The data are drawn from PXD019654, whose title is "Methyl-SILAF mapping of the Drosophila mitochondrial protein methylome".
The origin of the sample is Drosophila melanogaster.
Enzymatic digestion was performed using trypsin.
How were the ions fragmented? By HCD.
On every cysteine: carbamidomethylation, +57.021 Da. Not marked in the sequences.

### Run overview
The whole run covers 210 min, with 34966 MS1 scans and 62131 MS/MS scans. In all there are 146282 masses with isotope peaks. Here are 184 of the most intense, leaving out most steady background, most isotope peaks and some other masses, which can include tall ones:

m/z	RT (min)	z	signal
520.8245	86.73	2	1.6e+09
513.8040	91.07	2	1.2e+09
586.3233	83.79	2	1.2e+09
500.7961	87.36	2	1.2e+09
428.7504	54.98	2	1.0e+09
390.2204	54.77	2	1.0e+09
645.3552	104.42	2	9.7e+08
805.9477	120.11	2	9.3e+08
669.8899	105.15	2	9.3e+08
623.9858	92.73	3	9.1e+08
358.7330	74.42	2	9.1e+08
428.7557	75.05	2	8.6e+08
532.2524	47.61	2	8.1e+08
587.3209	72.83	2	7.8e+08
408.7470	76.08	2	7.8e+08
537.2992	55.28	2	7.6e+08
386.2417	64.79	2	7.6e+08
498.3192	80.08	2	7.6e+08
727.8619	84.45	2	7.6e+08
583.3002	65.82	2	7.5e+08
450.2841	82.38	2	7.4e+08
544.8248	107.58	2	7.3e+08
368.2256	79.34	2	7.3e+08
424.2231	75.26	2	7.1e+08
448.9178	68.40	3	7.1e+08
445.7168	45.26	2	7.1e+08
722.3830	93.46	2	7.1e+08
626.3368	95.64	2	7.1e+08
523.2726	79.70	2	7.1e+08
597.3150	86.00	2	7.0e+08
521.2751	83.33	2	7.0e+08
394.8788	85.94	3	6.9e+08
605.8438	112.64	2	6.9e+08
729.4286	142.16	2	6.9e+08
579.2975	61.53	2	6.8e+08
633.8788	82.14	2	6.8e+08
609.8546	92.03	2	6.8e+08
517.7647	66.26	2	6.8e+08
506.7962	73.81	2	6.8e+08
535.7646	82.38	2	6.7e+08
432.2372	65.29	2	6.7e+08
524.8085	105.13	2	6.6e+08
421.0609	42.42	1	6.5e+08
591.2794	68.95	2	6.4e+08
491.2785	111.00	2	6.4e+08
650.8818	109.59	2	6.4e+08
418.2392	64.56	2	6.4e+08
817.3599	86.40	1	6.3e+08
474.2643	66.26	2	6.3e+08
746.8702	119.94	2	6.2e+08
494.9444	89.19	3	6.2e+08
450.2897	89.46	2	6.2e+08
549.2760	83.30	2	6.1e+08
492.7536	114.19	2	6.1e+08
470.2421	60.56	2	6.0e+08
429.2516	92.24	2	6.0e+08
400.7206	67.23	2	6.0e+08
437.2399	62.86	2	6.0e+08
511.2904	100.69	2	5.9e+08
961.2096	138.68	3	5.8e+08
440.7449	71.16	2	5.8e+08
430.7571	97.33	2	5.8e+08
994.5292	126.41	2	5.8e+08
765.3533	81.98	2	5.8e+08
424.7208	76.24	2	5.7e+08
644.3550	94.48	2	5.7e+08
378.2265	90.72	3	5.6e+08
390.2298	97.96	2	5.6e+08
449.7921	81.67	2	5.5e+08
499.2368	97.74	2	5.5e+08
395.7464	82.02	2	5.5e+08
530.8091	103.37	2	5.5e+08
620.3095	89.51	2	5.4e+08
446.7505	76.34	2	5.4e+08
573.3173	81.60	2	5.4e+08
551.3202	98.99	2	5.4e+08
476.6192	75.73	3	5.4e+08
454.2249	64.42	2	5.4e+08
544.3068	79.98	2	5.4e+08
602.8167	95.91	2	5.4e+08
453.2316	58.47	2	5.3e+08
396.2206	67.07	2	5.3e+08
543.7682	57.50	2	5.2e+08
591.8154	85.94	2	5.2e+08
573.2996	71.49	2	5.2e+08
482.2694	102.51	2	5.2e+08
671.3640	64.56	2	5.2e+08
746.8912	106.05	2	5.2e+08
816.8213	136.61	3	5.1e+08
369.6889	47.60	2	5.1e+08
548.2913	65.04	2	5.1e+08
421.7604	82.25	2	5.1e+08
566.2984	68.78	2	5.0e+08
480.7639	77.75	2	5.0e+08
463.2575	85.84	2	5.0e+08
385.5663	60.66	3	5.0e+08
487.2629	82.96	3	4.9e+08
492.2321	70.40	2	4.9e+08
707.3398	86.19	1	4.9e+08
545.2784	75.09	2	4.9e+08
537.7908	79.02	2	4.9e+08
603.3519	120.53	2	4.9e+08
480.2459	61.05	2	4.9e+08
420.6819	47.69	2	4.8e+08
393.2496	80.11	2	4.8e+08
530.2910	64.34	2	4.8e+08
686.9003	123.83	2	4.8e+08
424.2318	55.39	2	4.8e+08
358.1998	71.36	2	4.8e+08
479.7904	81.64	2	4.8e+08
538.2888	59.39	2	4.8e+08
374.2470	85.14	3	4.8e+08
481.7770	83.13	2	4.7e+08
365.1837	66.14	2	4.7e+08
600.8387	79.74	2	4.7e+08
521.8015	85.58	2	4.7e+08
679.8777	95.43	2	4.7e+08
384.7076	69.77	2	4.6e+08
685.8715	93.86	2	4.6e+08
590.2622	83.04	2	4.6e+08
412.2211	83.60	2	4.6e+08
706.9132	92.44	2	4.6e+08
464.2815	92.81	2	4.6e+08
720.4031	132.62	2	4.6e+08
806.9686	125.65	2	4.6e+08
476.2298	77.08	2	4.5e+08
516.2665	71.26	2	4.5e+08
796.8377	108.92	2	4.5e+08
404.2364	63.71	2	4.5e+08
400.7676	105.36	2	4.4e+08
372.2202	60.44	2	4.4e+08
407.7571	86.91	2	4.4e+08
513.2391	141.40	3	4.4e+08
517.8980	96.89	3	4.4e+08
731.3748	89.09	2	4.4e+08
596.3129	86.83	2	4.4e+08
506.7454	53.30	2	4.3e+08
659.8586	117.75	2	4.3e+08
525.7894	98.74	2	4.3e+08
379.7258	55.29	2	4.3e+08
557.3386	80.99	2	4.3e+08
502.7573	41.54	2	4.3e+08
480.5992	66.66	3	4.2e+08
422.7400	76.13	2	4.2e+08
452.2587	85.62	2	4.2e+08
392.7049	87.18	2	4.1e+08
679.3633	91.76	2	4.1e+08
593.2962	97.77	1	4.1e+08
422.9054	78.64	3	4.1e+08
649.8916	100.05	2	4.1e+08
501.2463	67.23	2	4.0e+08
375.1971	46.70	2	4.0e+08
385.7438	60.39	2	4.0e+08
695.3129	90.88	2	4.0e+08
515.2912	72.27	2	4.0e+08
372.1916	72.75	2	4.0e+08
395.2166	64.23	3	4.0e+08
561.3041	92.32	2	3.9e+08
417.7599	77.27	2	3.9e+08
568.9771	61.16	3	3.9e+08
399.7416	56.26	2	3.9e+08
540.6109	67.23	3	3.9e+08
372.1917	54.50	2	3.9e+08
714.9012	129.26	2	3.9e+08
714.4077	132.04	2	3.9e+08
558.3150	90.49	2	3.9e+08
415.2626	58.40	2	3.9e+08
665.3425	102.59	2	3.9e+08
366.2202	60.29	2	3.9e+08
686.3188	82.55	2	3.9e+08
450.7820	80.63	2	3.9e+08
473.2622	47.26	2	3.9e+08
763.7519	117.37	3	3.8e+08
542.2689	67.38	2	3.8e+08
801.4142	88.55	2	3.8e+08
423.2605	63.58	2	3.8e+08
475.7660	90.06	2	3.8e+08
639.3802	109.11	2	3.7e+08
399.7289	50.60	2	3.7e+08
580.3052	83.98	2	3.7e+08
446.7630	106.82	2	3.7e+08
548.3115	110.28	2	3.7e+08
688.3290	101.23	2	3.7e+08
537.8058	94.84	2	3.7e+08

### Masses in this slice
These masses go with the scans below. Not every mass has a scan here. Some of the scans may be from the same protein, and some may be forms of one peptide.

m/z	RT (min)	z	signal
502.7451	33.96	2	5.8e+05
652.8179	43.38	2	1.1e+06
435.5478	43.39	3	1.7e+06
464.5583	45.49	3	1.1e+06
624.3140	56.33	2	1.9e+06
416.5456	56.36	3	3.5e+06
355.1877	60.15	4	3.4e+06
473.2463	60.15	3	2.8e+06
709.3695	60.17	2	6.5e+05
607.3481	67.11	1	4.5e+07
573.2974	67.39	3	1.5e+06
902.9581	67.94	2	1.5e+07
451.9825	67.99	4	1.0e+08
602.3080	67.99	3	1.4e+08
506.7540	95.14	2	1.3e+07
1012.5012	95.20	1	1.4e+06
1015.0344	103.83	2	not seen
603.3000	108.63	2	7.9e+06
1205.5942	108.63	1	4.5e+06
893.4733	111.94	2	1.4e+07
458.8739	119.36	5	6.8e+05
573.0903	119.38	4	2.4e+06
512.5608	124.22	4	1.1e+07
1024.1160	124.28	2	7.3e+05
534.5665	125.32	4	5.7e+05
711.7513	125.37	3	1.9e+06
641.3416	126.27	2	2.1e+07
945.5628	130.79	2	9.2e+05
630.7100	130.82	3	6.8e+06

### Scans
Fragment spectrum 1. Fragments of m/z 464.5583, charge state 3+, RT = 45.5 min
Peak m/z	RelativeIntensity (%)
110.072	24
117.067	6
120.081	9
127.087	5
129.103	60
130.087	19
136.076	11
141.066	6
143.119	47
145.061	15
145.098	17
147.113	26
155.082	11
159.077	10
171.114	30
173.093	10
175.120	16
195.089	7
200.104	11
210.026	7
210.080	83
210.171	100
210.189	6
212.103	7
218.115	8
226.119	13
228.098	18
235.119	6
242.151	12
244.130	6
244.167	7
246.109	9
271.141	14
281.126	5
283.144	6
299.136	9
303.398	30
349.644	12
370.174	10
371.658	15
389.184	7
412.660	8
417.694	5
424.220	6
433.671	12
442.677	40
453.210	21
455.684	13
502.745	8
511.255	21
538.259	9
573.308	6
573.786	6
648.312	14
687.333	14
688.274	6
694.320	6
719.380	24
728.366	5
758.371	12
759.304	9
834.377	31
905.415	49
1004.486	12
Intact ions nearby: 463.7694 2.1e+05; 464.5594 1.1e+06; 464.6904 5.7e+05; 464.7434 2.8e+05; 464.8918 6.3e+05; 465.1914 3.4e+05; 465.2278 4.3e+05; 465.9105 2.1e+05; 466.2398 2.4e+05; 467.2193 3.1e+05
Best match: SGTAAVAGEHSGGYK
Certainty: very high, 99%
From: Levy, isoform A (levy, Q9W1N3)
Ion assignments: y1 (147.11) | y4 (424.22) | y5 (511.26) | y6 (648.31) | y7^2+ (389.18) | y8 (834.38) | y8^2+ (417.69) | y9 (905.42) | y9^2+ (453.21) | y10 (1004.49) | y10^2+ (502.75) | y11^2+ (538.26) | y12^2+ (573.79) | b2 (145.06) | b3 (246.11) | y1-H2O (129.10) | y1-NH3 (130.09) | b3-H2O (228.10) | b4-H2O (299.14) | b5-H2O (370.17) | a2 (117.07) | a3 (218.12) | TAA-H2O internal (226.12) | AAV internal (242.15) | TAA internal (244.13) | imm H (110.07) | imm Y (136.08)

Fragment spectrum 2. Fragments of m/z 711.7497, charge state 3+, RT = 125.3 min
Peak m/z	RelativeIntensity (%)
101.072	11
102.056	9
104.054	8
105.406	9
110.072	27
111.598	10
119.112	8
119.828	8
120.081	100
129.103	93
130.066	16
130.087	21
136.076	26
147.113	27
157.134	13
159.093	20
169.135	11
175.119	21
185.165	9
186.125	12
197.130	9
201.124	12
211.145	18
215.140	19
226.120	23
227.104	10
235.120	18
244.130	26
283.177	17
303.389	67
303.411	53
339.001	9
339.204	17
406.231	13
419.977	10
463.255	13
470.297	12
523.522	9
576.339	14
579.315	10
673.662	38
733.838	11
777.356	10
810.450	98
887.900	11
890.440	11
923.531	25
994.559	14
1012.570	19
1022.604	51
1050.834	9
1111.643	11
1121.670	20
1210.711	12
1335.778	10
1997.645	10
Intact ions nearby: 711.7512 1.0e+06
Best match: DKLLTLDNVVVLPHIGSATK
Certainty: very high, 99%
From: Glyoxylate reductase/hydroxypyruvate reductase (CG9331-RA, C6TP73)
Ion assignments: y1 (147.11) | y4 (406.23) | y5 (463.26) | y6 (576.34) | y8 (810.45) | y9 (923.53) | y10 (1022.60) | y11 (1121.67) | b2 (244.13) | b4 (470.30) | b9 (1012.57) | b10 (1111.64) | b11 (1210.71) | y1-H2O (129.10) | y1-NH3 (130.09) | b2-H2O (226.12) | b2-NH3 (227.10) | b3-H2O (339.20) | b9-H2O (994.56) | imm H (110.07)

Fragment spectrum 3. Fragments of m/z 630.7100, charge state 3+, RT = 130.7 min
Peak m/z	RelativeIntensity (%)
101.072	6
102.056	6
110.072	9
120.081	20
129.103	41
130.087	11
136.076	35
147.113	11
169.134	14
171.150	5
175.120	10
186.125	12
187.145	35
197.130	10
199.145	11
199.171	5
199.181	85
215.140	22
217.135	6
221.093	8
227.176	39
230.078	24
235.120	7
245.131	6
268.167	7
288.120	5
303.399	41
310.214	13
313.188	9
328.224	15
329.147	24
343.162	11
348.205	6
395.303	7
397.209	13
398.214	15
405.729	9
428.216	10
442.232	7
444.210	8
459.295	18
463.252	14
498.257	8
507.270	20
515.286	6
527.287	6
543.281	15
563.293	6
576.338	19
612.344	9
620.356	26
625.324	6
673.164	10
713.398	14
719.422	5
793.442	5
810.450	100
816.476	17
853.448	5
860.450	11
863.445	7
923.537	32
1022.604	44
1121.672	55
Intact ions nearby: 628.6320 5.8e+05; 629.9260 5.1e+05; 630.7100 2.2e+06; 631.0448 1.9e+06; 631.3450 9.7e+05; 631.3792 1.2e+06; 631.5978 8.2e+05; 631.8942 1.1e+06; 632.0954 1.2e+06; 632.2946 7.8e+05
Against scan 2, this peptide measures about 243.12 Da lighter. The peaks in common include that scan's y1, y5, y6, y8, y9, y10 and y11. Shifted by that mass: that scan's b4 to 227.18 (b2 here).
Best match: LLTLDNVVVLPHIGSATK
Certainty: very high, 99%
From: Glyoxylate reductase/hydroxypyruvate reductase (CG9331-RA, C6TP73)
Ion assignments: y1 (147.11) | y5 (463.25) | y6 (576.34) | y7 (713.40) | y8 (810.45) | y8^2+ (405.73) | y9 (923.54) | y10 (1022.60) | y11 (1121.67) | b2 (227.18) | b3 (328.22) | y1-H2O (129.10) | y1-NH3 (130.09) | b3-H2O (310.21) | a2 (199.18) | VV-CO internal (171.15) | LT-CO internal (187.15) | LT-H2O internal (197.13) | VV internal (199.15) | LT internal (215.14) | DN internal (230.08) | PH internal (235.12) | NVV internal (313.19) | DNV internal (329.15) | LDN internal (343.16) | LPH internal (348.21) | DNVV internal (428.22) | LDNV internal (442.23) | TLDN internal (444.21) | PHIGSA internal (563.29) | imm H (110.07)

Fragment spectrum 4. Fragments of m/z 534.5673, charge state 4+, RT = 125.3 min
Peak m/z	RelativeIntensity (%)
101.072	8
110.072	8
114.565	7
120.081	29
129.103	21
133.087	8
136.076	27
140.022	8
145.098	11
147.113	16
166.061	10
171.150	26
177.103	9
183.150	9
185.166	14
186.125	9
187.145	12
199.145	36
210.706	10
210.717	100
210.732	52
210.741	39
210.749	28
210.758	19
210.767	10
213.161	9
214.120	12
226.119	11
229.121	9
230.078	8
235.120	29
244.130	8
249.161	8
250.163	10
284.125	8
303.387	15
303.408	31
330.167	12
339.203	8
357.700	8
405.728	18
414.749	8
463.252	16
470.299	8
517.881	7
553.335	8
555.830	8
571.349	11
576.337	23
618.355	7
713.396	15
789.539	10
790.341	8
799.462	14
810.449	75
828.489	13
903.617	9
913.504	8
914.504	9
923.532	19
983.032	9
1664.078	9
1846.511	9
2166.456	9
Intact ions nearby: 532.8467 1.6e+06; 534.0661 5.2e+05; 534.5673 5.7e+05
Best match: DKLLTLDNVVVLPHIGSATK picked at isotope +2
Certainty: very high, 99%
From: Glyoxylate reductase/hydroxypyruvate reductase (CG9331-RA, C6TP73)
Ion assignments: y1 (147.11) | y5 (463.25) | y6 (576.34) | y7 (713.40) | y8 (810.45) | y8^2+ (405.73) | y9 (923.53) | b2 (244.13) | b4 (470.30) | b5 (571.35) | b7 (799.46) | b8 (913.50) | y1-H2O (129.10) | b2-H2O (226.12) | b3-H2O (339.20) | b5-H2O (553.34) | TLD internal (330.17) | imm H (110.07) | b8 M+1 (914.50)

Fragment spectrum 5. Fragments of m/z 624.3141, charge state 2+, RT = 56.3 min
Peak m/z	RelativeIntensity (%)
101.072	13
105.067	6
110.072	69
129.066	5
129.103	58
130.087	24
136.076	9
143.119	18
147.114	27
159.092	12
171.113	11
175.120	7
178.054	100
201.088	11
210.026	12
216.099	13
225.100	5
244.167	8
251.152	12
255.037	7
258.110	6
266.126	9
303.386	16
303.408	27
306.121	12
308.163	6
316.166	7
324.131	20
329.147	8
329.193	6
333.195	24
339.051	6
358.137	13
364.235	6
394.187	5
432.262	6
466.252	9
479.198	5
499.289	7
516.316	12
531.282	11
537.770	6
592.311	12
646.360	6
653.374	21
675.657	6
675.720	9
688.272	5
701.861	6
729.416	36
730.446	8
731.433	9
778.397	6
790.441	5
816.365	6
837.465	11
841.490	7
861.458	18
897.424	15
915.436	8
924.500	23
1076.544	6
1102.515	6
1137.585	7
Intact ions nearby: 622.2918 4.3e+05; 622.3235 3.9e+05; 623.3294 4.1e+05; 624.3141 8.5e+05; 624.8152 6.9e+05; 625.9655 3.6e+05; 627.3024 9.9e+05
Best match: GEHSGGYKVWK
Certainty: very high, 99%
From: Levy, isoform A (levy, Q9W1N3)
Ion assignments: y1 (147.11) | y2 (333.20) | y3 (432.26) | y7 (837.47) | y8 (924.50) | y9^2+ (531.28) | b3 (324.13) | b7 (688.27) | b8 (816.37) | b9 (915.44) | y1-H2O (129.10) | y1-NH3 (130.09) | y2-NH3 (316.17) | b3-H2O (306.12) | b9-H2O (897.42) | imm H (110.07) | imm Y (136.08) | imm W (159.09)

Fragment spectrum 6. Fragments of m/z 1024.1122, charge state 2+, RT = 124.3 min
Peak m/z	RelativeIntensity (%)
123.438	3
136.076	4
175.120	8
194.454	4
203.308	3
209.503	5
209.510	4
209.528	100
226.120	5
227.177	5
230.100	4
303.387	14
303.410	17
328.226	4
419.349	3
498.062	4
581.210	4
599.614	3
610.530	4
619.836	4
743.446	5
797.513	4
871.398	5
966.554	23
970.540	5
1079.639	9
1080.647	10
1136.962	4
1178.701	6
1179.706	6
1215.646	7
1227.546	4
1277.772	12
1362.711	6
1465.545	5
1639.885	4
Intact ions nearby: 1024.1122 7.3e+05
Best match: LLTLDNVVVLPHIGSATKR picked at isotope +1
Certainty: high, 90%
From: Glyoxylate reductase/hydroxypyruvate reductase (CG9331-RA, C6TP73)
Ion assignments: y1 (175.12) | y9 (966.55) | y10 (1079.64) | y11 (1178.70) | y12 (1277.77) | b2 (227.18) | b3 (328.23) | y10 M+1 (1080.65) | y11 M+1 (1179.71)

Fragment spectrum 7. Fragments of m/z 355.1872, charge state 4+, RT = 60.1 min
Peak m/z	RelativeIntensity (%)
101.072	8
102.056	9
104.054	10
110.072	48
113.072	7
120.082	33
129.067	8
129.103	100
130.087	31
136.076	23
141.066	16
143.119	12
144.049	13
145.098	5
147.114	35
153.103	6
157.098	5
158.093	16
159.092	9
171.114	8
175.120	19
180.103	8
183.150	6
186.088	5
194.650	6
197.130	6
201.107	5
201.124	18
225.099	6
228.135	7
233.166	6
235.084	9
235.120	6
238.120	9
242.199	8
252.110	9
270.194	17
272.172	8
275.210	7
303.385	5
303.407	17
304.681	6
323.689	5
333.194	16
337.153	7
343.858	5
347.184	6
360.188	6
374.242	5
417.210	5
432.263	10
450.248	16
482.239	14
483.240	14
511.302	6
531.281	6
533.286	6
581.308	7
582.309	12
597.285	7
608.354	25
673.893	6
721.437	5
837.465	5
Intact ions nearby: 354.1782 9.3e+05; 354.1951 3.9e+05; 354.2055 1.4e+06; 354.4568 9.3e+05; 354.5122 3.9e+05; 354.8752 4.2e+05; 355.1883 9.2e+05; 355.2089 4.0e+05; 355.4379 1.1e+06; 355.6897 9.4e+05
Relative to scan 5, this peptide measures about 170.11 Da heavier. Shared peaks include scan 5's y1, y2, y3, y7 and y9^2+.
Best match: VAGEHSGGYKVWK
Certainty: very high, 99%
From: Levy, isoform A (levy, Q9W1N3)
Ion assignments: y1 (147.11) | y2 (333.19) | y3 (432.26) | y7 (837.47) | y9^2+ (531.28) | b2 (171.11) | b3 (228.14) | y1-H2O (129.10) | y1-NH3 (130.09) | y4-NH3^2+ (272.17) | b2-H2O (153.10) | a2 (143.12) | imm E (102.06) | imm H (110.07) | imm Y (136.08) | imm W (159.09)

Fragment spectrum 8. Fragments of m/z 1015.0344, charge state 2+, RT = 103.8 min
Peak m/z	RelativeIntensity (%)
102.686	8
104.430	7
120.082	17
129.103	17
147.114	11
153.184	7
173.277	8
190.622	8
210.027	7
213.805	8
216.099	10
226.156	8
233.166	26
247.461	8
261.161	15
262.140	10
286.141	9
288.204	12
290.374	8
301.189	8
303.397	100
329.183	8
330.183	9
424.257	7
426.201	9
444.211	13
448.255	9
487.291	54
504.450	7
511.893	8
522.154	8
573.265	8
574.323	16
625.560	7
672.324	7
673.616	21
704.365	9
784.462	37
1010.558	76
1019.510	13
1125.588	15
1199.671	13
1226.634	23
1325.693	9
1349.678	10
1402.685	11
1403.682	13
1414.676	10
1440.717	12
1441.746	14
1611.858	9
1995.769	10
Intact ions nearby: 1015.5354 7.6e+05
Best match: IFSAGLDVTDPEPLSPKDK
Certainty: very high, 99%
From: Glyoxylate reductase/hydroxypyruvate reductase (CG9331-RA, C6TP73)
Ion assignments: y1 (147.11) | y2 (262.14) | y4 (487.29) | y5 (574.32) | y7 (784.46) | y9 (1010.56) | y10 (1125.59) | y11 (1226.63) | y12 (1325.69) | b2 (261.16) | b7 (704.37) | b10 (1019.51) | y1-H2O (129.10) | b3-H2O (330.18) | a2 (233.17) | SAG internal (216.10) | PK internal (226.16) | GLD internal (286.14) | SAGL internal (329.18) | imm F (120.08)

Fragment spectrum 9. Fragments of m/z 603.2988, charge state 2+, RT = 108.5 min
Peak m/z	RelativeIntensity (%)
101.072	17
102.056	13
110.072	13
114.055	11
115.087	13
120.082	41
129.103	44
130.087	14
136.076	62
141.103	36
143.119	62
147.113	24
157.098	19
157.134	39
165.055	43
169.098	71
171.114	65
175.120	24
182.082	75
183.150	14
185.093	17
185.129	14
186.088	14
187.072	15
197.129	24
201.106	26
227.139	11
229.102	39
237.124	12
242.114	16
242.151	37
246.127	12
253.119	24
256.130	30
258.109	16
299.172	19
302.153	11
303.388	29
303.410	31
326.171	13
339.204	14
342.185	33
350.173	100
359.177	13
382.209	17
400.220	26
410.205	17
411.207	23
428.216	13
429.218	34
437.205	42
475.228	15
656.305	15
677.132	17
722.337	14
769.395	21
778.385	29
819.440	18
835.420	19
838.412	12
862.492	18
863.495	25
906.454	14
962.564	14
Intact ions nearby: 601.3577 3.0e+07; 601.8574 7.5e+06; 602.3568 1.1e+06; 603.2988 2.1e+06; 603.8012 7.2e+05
Best match: GLAGEPMLSPAY
Certainty: very high, 99%
From: Glyoxylate reductase/hydroxypyruvate reductase (CG9331-RA, C6TP73)
Ion assignments: y1 (182.08) | y2 (253.12) | y3 (350.17) | y4 (437.21) | y7 (778.39) | b2 (171.11) | b3 (242.15) | b4 (299.17) | b5 (428.22) | b7 (656.31) | b8 (769.40) | b5-H2O (410.21) | b9-H2O (838.41) | a2 (143.12) | a5 (400.22) | SPA internal (256.13) | AGE internal (258.11) | PML internal (342.19) | PMLS internal (429.22) | imm E (102.06) | imm Y (136.08)

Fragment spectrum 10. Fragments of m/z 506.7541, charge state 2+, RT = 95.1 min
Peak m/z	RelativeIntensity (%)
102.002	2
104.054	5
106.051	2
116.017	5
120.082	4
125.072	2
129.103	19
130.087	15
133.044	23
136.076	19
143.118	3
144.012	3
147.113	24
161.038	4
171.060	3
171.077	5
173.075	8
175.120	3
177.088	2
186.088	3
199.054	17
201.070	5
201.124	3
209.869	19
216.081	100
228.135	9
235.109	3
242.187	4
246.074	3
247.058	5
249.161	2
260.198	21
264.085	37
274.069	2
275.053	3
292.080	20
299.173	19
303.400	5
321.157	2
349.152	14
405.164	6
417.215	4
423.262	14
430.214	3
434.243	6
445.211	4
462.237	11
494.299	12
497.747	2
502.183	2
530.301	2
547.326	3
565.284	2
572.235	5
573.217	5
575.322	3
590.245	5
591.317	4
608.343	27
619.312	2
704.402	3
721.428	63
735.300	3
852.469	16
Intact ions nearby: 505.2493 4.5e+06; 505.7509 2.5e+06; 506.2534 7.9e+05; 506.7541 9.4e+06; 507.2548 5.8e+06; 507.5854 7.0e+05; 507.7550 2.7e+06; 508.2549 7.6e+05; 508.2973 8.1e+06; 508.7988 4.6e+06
Best match: CMLNAYLK
Certainty: very high, 99%
From: Levy, isoform A (levy, Q9W1N3)
Ion assignments: y1 (147.11) | y2 (260.20) | y3 (423.26) | y4 (494.30) | y5 (608.34) | y6 (721.43) | y7 (852.47) | b2 (292.08) | b3 (405.16) | b5 (590.25) | y1-H2O (129.10) | y1-NH3 (130.09) | y2-H2O (242.19) | y5-NH3 (591.32) | y6-NH3 (704.40) | b2-H2O (274.07) | b4-NH3 (502.18) | b5-H2O (572.24) | b5-NH3 (573.22) | b6-H2O (735.30) | a1 (133.04) | a2 (264.09) | precursor-H2O^2+ (497.75) | NA internal (186.09) | LN internal (228.14) | AY internal (235.11) | LNA internal (299.17) | NAY internal (349.15) | MLNA internal (430.21) | LNAY internal (462.24) | imm M (104.05) | imm Y (136.08)

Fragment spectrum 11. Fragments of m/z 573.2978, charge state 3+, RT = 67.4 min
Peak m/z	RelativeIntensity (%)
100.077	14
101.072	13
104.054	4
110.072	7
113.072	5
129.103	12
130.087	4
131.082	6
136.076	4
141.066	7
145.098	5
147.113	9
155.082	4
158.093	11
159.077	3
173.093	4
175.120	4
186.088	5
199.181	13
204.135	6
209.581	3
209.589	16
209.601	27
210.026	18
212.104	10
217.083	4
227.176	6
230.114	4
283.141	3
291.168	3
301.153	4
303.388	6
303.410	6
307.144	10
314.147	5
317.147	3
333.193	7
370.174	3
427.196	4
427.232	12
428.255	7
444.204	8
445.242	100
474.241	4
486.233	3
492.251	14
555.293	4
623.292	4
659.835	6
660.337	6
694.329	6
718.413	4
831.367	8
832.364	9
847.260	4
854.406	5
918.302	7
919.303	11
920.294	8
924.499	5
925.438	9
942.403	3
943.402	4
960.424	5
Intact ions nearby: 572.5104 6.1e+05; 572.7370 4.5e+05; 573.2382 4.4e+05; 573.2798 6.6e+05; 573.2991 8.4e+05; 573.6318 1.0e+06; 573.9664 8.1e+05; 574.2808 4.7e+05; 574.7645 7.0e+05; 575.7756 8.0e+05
Relative to scan 5, the neutral mass is about 470.26 Da heavier. Recurring here: scan 5's y1, y2 and y8.
Best match: GTAAVAGEHSGGYKVWK
Certainty: high, 90%
From: Levy, isoform A (levy, Q9W1N3)
Ion assignments: y1 (147.11) | y2 (333.19) | y8 (924.50) | y12^2+ (659.84) | b2 (159.08) | b3 (230.11) | b4 (301.15) | y1-H2O (129.10) | y1-NH3 (130.09) | b2-H2O (141.07) | b3-H2O (212.10) | b4-H2O (283.14) | a2 (131.08) | imm H (110.07) | imm Y (136.08) | y12^2+ M+1 (660.34)

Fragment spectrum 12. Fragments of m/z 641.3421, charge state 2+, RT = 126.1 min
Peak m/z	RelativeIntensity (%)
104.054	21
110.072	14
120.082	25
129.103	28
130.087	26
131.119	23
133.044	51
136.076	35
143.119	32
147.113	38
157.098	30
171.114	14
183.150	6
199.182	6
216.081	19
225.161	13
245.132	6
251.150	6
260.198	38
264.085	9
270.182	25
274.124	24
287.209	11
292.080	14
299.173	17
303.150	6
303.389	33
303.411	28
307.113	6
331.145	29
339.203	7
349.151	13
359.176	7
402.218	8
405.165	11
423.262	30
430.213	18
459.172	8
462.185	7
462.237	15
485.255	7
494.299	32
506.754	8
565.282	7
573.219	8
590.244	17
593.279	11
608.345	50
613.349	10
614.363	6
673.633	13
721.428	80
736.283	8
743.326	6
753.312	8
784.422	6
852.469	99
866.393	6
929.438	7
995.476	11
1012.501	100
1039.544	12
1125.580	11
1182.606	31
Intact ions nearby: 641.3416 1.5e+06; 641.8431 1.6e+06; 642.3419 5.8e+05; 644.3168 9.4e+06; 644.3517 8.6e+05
Relative to scan 10, the neutral mass is about 269.18 Da heavier. The peaks in common include that scan's y1, y2, y3, y4, y5, y6 and y7.
Best match: VGLCMLNAYLK
Certainty: very high, 99%
From: Levy, isoform A (levy, Q9W1N3)
Ion assignments: y1 (147.11) | y2 (260.20) | y3 (423.26) | y4 (494.30) | y5 (608.35) | y6 (721.43) | y7 (852.47) | y8 (1012.50) | y8^2+ (506.75) | y9 (1125.58) | y10 (1182.61) | b2 (157.10) | b3 (270.18) | b4 (430.21) | y1-NH3 (130.09) | y8-NH3 (995.48) | a2 (129.10) | a4 (402.22) | GL-CO internal (143.12) | GL internal (171.11) | ML internal (245.13) | CM-CO internal (264.09) | LC internal (274.12) | CM internal (292.08) | LNA internal (299.17) | GLC internal (331.15) | NAY internal (349.15) | MLN internal (359.18) | LCM internal (405.17) | GLCM internal (462.19) | LNAY internal (462.24) | imm M (104.05) | imm C(cam) (133.04) | imm Y (136.08)

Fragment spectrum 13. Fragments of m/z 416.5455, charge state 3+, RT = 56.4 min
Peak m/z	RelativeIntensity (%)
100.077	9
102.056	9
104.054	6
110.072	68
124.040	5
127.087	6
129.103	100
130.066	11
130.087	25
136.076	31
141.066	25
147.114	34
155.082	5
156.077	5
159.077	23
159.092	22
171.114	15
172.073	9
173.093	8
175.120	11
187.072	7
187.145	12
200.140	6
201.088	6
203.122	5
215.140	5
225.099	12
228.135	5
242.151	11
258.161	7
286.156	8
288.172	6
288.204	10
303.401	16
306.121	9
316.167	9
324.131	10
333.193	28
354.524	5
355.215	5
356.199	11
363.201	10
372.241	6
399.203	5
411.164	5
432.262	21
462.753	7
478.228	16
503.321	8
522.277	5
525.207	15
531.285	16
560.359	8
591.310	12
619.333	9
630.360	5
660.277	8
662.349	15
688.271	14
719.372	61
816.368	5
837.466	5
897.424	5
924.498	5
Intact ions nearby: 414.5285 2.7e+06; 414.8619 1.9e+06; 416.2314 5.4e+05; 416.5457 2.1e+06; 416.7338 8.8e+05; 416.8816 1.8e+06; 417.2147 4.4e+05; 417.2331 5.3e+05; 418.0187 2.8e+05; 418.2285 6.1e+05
Same neutral mass as scan 5, in a different charge state and at about the same time. The peaks in common include that scan's b7, b8, y1, y2, y3, y7, y8 and y9^2+.
Best match: GEHSGGYKVWK
Certainty: very high, 99%
From: Levy, isoform A (levy, Q9W1N3)
Ion assignments: y1 (147.11) | y2 (333.19) | y3 (432.26) | y4 (560.36) | y7 (837.47) | y8 (924.50) | y8^2+ (462.75) | y9^2+ (531.29) | y9^3+ (354.52) | b2 (187.07) | b3 (324.13) | b4 (411.16) | b6 (525.21) | b7 (688.27) | b8 (816.37) | y1-H2O (129.10) | y1-NH3 (130.09) | y2-NH3 (316.17) | y9-H2O^2+ (522.28) | b3-H2O (306.12) | b9-H2O (897.42) | a2 (159.08) | a7 (660.28) | HS internal (225.10) | VW-CO internal (258.16) | VW internal (286.16) | imm E (102.06) | imm H (110.07) | imm Y (136.08) | imm W (159.09)

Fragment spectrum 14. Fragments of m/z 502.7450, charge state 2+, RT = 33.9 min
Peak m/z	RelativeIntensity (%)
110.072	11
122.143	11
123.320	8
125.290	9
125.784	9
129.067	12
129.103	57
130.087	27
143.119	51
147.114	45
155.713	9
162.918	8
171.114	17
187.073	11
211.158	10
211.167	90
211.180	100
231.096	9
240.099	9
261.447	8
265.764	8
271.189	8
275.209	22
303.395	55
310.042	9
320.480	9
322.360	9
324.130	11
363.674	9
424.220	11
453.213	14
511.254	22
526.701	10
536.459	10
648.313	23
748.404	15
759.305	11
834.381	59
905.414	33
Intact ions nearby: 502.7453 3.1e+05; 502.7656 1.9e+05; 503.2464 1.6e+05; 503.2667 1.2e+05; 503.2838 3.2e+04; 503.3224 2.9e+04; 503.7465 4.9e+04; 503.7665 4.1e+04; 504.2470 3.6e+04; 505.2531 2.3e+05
Against scan 1, this peptide measures about 387.18 Da lighter. Recurring here: that scan's y1, y4, y5, y6, y8, y9 and y9^2+.
Best match: VAGEHSGGYK
Certainty: very high, 99%
From: Levy, isoform A (levy, Q9W1N3)
Ion assignments: y1 (147.11) | y4 (424.22) | y5 (511.25) | y6 (648.31) | y8 (834.38) | y9 (905.41) | y9^2+ (453.21) | b2 (171.11) | y1-H2O (129.10) | y1-NH3 (130.09) | a2 (143.12) | GEH internal (324.13) | imm H (110.07)

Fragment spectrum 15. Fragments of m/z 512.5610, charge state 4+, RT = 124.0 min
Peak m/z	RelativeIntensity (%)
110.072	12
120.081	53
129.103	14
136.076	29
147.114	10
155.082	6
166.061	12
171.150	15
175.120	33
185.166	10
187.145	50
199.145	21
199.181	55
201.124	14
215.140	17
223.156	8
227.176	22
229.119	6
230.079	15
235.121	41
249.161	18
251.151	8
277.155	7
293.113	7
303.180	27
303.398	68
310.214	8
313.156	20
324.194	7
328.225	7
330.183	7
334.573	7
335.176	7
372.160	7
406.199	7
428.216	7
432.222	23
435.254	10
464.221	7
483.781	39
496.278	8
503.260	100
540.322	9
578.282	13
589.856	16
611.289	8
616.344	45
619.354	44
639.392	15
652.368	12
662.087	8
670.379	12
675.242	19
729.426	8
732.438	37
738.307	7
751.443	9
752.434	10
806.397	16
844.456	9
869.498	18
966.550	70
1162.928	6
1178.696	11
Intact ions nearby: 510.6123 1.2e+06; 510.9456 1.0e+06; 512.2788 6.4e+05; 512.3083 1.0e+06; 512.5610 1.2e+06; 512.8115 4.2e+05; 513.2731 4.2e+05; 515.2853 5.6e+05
Best match: LLTLDNVVVLPHIGSATKR picked at isotope +1
Certainty: very high, 99%
From: Glyoxylate reductase/hydroxypyruvate reductase (CG9331-RA, C6TP73)
Ion assignments: y1 (175.12) | y6 (619.35) | y7 (732.44) | y8 (869.50) | y8^2+ (435.25) | y9 (966.55) | y9^2+ (483.78) | y10^2+ (540.32) | y11 (1178.70) | y11^2+ (589.86) | y12^2+ (639.39) | b2 (227.18) | b3 (328.23) | b6 (670.38) | b3-H2O (310.21) | b6-H2O (652.37) | b7-H2O (751.44) | a2 (199.18) | DNVV internal (428.22) | imm H (110.07)

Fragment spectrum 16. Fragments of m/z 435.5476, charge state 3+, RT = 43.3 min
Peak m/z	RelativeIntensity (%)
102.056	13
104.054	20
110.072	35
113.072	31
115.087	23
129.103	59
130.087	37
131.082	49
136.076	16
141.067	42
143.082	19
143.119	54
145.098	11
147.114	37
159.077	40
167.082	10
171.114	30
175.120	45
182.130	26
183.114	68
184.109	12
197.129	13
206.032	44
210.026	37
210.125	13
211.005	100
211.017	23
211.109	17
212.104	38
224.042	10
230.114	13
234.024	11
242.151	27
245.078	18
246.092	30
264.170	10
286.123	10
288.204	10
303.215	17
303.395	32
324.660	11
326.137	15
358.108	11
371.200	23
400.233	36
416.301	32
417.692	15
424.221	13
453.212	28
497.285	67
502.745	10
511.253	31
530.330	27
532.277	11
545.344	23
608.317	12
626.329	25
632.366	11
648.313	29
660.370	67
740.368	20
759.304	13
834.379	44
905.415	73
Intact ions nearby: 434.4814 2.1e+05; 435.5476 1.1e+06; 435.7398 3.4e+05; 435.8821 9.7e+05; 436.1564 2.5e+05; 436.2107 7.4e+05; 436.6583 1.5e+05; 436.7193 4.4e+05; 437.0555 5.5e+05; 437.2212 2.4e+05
Against scan 1, the neutral mass is about 87.03 Da lighter. Shared peaks include that scan's y4, y5, y6, y8, y8^2+, y9, y9^2+ and y10^2+. Moved by the same mass: scan 1's b3 to 159.08 (b2 here).
Best match: GTAAVAGEHSGGYK
Certainty: very high, 99%
From: Levy, isoform A (levy, Q9W1N3)
Ion assignments: y1 (147.11) | y4 (424.22) | y5 (511.25) | y6 (648.31) | y6^2+ (324.66) | y8 (834.38) | y8^2+ (417.69) | y9 (905.42) | y9^2+ (453.21) | y10^2+ (502.75) | b2 (159.08) | b3 (230.11) | y1-H2O (129.10) | y1-NH3 (130.09) | b2-H2O (141.07) | b3-H2O (212.10) | a2 (131.08) | AAV internal (242.15) | imm E (102.06) | imm H (110.07) | imm Y (136.08)

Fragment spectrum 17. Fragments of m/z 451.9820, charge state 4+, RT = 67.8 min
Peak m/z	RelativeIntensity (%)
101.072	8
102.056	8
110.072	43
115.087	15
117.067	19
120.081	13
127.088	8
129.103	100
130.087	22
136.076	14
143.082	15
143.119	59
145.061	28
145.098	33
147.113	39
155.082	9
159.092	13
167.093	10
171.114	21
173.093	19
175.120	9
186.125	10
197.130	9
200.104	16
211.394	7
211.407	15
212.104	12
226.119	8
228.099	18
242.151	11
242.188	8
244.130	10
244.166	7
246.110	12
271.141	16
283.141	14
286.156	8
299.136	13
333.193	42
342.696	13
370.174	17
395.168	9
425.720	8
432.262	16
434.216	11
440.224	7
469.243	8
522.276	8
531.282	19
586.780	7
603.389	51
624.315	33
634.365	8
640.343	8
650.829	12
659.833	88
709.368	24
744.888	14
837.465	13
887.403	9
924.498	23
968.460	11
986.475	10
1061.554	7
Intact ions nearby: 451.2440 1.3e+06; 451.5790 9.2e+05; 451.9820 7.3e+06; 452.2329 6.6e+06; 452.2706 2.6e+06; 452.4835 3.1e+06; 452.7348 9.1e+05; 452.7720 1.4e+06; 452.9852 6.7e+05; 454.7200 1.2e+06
Compared with scan 11, this peptide measures about 87.03 Da heavier. Shared peaks include that scan's y1, y2, y8 and y12^2+. Moved by the same mass: that scan's b2 to 246.11 (b3 here).
Best match: SGTAAVAGEHSGGYKVWK
Certainty: very high, 99%
From: Levy, isoform A (levy, Q9W1N3)
Ion assignments: y1 (147.11) | y2 (333.19) | y3 (432.26) | y7 (837.47) | y8 (924.50) | y9 (1061.55) | y9^2+ (531.28) | y11^2+ (624.32) | y12^2+ (659.83) | y12^3+ (440.22) | y13^2+ (709.37) | y14^2+ (744.89) | b2 (145.06) | b3 (246.11) | y1-H2O (129.10) | y1-NH3 (130.09) | y9-H2O^2+ (522.28) | y12-H2O^2+ (650.83) | b3-H2O (228.10) | b4-H2O (299.14) | b5-H2O (370.17) | b6-H2O (469.24) | a2 (117.07) | AA-CO internal (115.09) | AA internal (143.08) | AV-CO internal (143.12) | TA-CO internal (145.10) | TA-H2O internal (155.08) | AV internal (171.11) | TA internal (173.09) | TAA-H2O internal (226.12) | AAV internal (242.15) | TAA internal (244.13) | VW internal (286.16) | AGEH internal (395.17) | imm E (102.06) | imm H (110.07) | imm Y (136.08) | imm W (159.09)

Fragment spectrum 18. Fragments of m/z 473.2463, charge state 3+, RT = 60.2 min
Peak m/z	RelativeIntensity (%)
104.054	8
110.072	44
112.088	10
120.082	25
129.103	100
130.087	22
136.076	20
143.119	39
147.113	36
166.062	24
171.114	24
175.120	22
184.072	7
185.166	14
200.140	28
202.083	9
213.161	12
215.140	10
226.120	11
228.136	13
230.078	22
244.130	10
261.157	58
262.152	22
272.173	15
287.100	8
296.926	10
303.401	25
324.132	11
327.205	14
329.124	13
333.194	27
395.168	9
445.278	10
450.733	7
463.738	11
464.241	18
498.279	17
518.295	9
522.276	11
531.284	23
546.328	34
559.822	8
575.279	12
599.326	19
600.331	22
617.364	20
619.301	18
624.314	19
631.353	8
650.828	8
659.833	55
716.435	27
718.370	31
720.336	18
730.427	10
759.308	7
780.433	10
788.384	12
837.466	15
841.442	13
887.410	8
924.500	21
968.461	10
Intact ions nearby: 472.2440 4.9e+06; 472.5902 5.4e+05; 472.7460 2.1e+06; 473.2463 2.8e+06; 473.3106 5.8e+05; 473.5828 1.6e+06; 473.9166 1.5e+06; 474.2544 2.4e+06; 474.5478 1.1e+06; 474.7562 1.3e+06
The same neutral mass as scan 7, at another charge and at about the same time. Shared peaks include that scan's b2, b3, y1, y2, y7 and y9^2+.
Best match: VAGEHSGGYKVWK
Certainty: very high, 99%
From: Levy, isoform A (levy, Q9W1N3)
Ion assignments: y1 (147.11) | y2 (333.19) | y7 (837.47) | y8 (924.50) | y9^2+ (531.28) | y11^2+ (624.31) | y12^2+ (659.83) | b2 (171.11) | b3 (228.14) | y1-H2O (129.10) | y1-NH3 (130.09) | y4-NH3^2+ (272.17) | y9-H2O^2+ (522.28) | y12-H2O^2+ (650.83) | b10-H2O (968.46) | a2 (143.12) | a3 (200.14) | SGG-H2O internal (184.07) | SGG internal (202.08) | GEH internal (324.13) | AGEH internal (395.17) | imm H (110.07) | imm Y (136.08)

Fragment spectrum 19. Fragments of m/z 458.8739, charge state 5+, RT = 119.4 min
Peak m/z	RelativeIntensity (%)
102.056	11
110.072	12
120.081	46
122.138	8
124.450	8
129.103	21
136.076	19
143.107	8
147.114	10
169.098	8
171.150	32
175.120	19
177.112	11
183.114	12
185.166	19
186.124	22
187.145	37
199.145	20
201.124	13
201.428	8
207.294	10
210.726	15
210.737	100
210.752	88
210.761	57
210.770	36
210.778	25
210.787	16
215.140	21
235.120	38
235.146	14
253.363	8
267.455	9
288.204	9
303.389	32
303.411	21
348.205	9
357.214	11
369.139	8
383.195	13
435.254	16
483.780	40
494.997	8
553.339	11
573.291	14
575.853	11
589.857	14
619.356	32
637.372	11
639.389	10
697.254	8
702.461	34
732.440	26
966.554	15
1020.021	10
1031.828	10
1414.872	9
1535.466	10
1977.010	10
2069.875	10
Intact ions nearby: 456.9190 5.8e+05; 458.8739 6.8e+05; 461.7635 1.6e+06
Best match: DKLLTLDNVVVLPHIGSATKR picked at isotope +1
Certainty: high, 85%
From: Glyoxylate reductase/hydroxypyruvate reductase (CG9331-RA, C6TP73)
Ion assignments: y1 (175.12) | y6 (619.36) | y7 (732.44) | y8^2+ (435.25) | y9 (966.55) | y9^2+ (483.78) | y11^2+ (589.86) | y12^2+ (639.39) | b3 (357.21) | b5-H2O (553.34) | imm H (110.07)

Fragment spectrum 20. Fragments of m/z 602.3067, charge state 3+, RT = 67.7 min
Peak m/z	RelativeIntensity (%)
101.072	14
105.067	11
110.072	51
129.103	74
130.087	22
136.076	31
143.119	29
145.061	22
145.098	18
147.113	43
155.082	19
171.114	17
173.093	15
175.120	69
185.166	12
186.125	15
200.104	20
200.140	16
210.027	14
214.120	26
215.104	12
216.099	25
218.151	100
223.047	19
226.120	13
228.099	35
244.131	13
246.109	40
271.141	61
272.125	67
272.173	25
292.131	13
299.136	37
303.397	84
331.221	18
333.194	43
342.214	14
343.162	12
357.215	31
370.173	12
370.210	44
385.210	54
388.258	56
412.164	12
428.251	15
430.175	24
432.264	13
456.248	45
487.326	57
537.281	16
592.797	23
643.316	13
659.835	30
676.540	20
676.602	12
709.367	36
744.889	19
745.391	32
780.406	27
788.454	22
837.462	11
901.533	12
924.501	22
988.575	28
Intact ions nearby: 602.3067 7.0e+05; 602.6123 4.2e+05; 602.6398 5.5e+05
Same neutral mass as scan 17, at another charge and at about the same time. Recurring here: scan 17's y1, y2, y3, y7, y8, y12^2+, y13^2+ and y14^2+.
Best match: SGTAAVAGEHSGGYKVWK
Certainty: very high, 99%
From: Levy, isoform A (levy, Q9W1N3)
Ion assignments: y1 (147.11) | y2 (333.19) | y3 (432.26) | y7 (837.46) | y8 (924.50) | y12^2+ (659.84) | y13^2+ (709.37) | y14^2+ (744.89) | y15^2+ (780.41) | b2 (145.06) | b3 (246.11) | y1-H2O (129.10) | y1-NH3 (130.09) | y4-NH3^2+ (272.17) | b3-H2O (228.10) | b4-H2O (299.14) | b5-H2O (370.17) | TAA-H2O internal (226.12) | TAA internal (244.13) | imm H (110.07) | imm Y (136.08) | y14^2+ M+1 (745.39)

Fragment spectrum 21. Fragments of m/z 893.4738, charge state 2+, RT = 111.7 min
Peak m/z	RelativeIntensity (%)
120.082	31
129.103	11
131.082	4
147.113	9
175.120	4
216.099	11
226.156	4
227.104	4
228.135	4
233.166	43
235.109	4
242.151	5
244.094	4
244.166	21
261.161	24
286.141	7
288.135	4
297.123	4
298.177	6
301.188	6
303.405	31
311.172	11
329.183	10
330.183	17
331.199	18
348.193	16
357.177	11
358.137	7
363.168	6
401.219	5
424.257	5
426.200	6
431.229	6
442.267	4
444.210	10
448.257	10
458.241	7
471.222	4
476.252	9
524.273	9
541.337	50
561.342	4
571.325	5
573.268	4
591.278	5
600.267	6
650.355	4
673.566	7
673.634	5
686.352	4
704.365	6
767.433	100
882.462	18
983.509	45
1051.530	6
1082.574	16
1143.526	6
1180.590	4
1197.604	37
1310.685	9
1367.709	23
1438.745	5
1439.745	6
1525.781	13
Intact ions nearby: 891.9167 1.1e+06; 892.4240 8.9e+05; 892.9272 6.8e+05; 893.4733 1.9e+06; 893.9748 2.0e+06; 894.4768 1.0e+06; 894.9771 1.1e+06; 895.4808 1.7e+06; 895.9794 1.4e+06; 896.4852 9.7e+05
Compared with scan 8, the neutral mass is about 243.12 Da lighter. The peaks in common include that scan's b2, b7 and y1. Moved by the same mass: scan 8's y4 to 244.17 (y2 here), y5 to 331.20 (y3 here), y7 to 541.34 (y5 here), y9 to 767.43 (y7 here), y10 to 882.46 (y8 here).
Best match: IFSAGLDVTDPEPLSPK
Certainty: very high, 99%
From: Glyoxylate reductase/hydroxypyruvate reductase (CG9331-RA, C6TP73)
Ion assignments: y1 (147.11) | y2 (244.17) | y3 (331.20) | y5 (541.34) | y7 (767.43) | y8 (882.46) | y9 (983.51) | y10 (1082.57) | y11 (1197.60) | y12 (1310.69) | y13 (1367.71) | y14 (1438.75) | y15 (1525.78) | b2 (261.16) | b3 (348.19) | b5 (476.25) | b7 (704.37) | y1-H2O (129.10) | y2-H2O (226.16) | b3-H2O (330.18) | b4-H2O (401.22) | b5-H2O (458.24) | b6-H2O (571.33) | b7-H2O (686.35) | a2 (233.17) | a5 (448.26) | SAG internal (216.10) | PE internal (227.10) | FS internal (235.11) | AGL internal (242.15) | GLD internal (286.14) | PLS internal (298.18) | SAGL internal (329.18) | AGLD internal (357.18) | FSAG internal (363.17) | PEPLS internal (524.27) | imm F (120.08) | y14 M+1 (1439.75)

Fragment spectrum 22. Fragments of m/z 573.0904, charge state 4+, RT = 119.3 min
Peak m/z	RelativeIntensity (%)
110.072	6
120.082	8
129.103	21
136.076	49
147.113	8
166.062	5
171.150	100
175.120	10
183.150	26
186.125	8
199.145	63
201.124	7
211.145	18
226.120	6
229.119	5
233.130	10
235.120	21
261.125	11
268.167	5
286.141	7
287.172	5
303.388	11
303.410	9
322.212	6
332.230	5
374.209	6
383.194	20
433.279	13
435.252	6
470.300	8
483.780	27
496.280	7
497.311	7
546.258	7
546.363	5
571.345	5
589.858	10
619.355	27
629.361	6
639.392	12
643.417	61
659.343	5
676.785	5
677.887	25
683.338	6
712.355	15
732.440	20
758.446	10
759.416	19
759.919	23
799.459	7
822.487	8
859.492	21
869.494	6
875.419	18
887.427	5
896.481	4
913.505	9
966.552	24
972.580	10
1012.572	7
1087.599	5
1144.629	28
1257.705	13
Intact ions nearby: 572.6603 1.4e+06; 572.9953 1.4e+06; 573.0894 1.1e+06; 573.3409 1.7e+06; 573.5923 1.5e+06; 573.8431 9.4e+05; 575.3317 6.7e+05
Against scan 2, this peptide measures about 156.11 Da heavier. Recurring here: that scan's b4 and b9. Moved by the same mass: that scan's y5 to 619.36 (y6 here), y6 to 732.44 (y7 here), y8 to 966.55 (y9 here).
Best match: DKLLTLDNVVVLPHIGSATKR
Certainty: very high, 99%
From: Glyoxylate reductase/hydroxypyruvate reductase (CG9331-RA, C6TP73)
Ion assignments: y1 (175.12) | y6 (619.36) | y7 (732.44) | y8 (869.49) | y8^2+ (435.25) | y9 (966.55) | y9^2+ (483.78) | y11^2+ (589.86) | y12^2+ (639.39) | b4 (470.30) | b5 (571.35) | b7 (799.46) | b8 (913.51) | b9 (1012.57) | b18^3+ (629.36) | b2-H2O (226.12) | b8-NH3 (896.48) | imm H (110.07)

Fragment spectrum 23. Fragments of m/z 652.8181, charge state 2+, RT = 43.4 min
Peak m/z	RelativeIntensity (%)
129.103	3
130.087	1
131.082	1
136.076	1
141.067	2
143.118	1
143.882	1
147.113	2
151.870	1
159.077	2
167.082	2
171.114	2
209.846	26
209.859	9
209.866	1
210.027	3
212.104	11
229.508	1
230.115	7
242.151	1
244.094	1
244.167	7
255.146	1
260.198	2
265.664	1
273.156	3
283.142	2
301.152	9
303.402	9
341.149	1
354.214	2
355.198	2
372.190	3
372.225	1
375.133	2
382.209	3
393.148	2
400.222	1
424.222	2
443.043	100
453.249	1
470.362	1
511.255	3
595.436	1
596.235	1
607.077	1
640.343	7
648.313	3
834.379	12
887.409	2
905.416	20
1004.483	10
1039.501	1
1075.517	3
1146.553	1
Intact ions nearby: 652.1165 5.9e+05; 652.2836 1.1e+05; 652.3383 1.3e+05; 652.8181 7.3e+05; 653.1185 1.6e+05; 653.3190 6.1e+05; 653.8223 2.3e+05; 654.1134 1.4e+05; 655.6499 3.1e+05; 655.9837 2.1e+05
Same neutral mass as scan 16, at another charge and at about the same time. Shared peaks include scan 16's b2, b3, y1, y4, y5, y6, y8 and y9.
Best match: GTAAVAGEHSGGYK
Certainty: very high, 99%
From: Levy, isoform A (levy, Q9W1N3)
Ion assignments: y1 (147.11) | y4 (424.22) | y5 (511.26) | y6 (648.31) | y8 (834.38) | y9 (905.42) | y10 (1004.48) | y11 (1075.52) | y12 (1146.55) | b2 (159.08) | b3 (230.12) | b4 (301.15) | b5 (400.22) | y1-H2O (129.10) | y1-NH3 (130.09) | y9-H2O (887.41) | b2-H2O (141.07) | b3-H2O (212.10) | b4-H2O (283.14) | b5-H2O (382.21) | b6-H2O (453.25) | a2 (131.08) | a4 (273.16) | a5 (372.23) | AAV internal (242.15) | imm Y (136.08)

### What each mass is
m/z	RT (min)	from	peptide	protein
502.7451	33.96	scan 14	VAGEHSGGYK	levy
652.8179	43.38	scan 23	GTAAVAGEHSGGYK	levy
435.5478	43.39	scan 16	GTAAVAGEHSGGYK	levy
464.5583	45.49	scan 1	SGTAAVAGEHSGGYK	levy
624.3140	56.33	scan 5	GEHSGGYKVWK	levy
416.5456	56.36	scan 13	GEHSGGYKVWK	levy
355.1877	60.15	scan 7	VAGEHSGGYKVWK	levy
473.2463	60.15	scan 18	VAGEHSGGYKVWK	levy
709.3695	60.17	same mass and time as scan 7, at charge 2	VAGEHSGGYKVWK	levy
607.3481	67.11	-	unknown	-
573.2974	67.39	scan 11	GTAAVAGEHSGGYKVWK	levy
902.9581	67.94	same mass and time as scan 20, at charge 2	SGTAAVAGEHSGGYKVWK	levy
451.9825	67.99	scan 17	SGTAAVAGEHSGGYKVWK	levy
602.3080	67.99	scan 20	SGTAAVAGEHSGGYKVWK	levy
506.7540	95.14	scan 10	CMLNAYLK	levy
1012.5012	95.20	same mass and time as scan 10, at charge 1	CMLNAYLK	levy
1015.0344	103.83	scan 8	IFSAGLDVTDPEPLSPKDK	Glyoxylate reductase/hydroxypyruvate reductase (C6TP73)
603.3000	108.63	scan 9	GLAGEPMLSPAY	Glyoxylate reductase/hydroxypyruvate reductase (C6TP73)
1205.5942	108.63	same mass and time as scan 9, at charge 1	GLAGEPMLSPAY	Glyoxylate reductase/hydroxypyruvate reductase (C6TP73)
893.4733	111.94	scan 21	IFSAGLDVTDPEPLSPK	Glyoxylate reductase/hydroxypyruvate reductase (C6TP73)
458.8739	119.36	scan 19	DKLLTLDNVVVLPHIGSATKR picked at isotope +1	Glyoxylate reductase/hydroxypyruvate reductase (C6TP73)
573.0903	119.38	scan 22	DKLLTLDNVVVLPHIGSATKR	Glyoxylate reductase/hydroxypyruvate reductase (C6TP73)
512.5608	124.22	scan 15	LLTLDNVVVLPHIGSATKR picked at isotope +1	Glyoxylate reductase/hydroxypyruvate reductase (C6TP73)
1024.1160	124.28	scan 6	LLTLDNVVVLPHIGSATKR picked at isotope +1	Glyoxylate reductase/hydroxypyruvate reductase (C6TP73)
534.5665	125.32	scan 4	DKLLTLDNVVVLPHIGSATK picked at isotope +2	Glyoxylate reductase/hydroxypyruvate reductase (C6TP73)
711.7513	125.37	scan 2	DKLLTLDNVVVLPHIGSATK	Glyoxylate reductase/hydroxypyruvate reductase (C6TP73)
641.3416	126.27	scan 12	VGLCMLNAYLK	levy
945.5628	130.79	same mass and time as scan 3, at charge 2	LLTLDNVVVLPHIGSATK	Glyoxylate reductase/hydroxypyruvate reductase (C6TP73)
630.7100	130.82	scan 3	LLTLDNVVVLPHIGSATK	Glyoxylate reductase/hydroxypyruvate reductase (C6TP73)

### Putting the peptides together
- Scans 1, 5, 7, 10, 11, 12, 13, 14, 16, 17, 18, 20 and 23: 9 peptides of Levy, isoform A (levy, Q9W1N3). These scans cover residues 22-39 and 50-60 of its 109 residues.
- Scans 2, 3, 4, 6, 8, 9, 15, 19, 21 and 22: 7 peptides of Glyoxylate reductase/hydroxypyruvate reductase (CG9331-RA, C6TP73). These scans cover residues 307-344 and 360-371 of its 371 residues.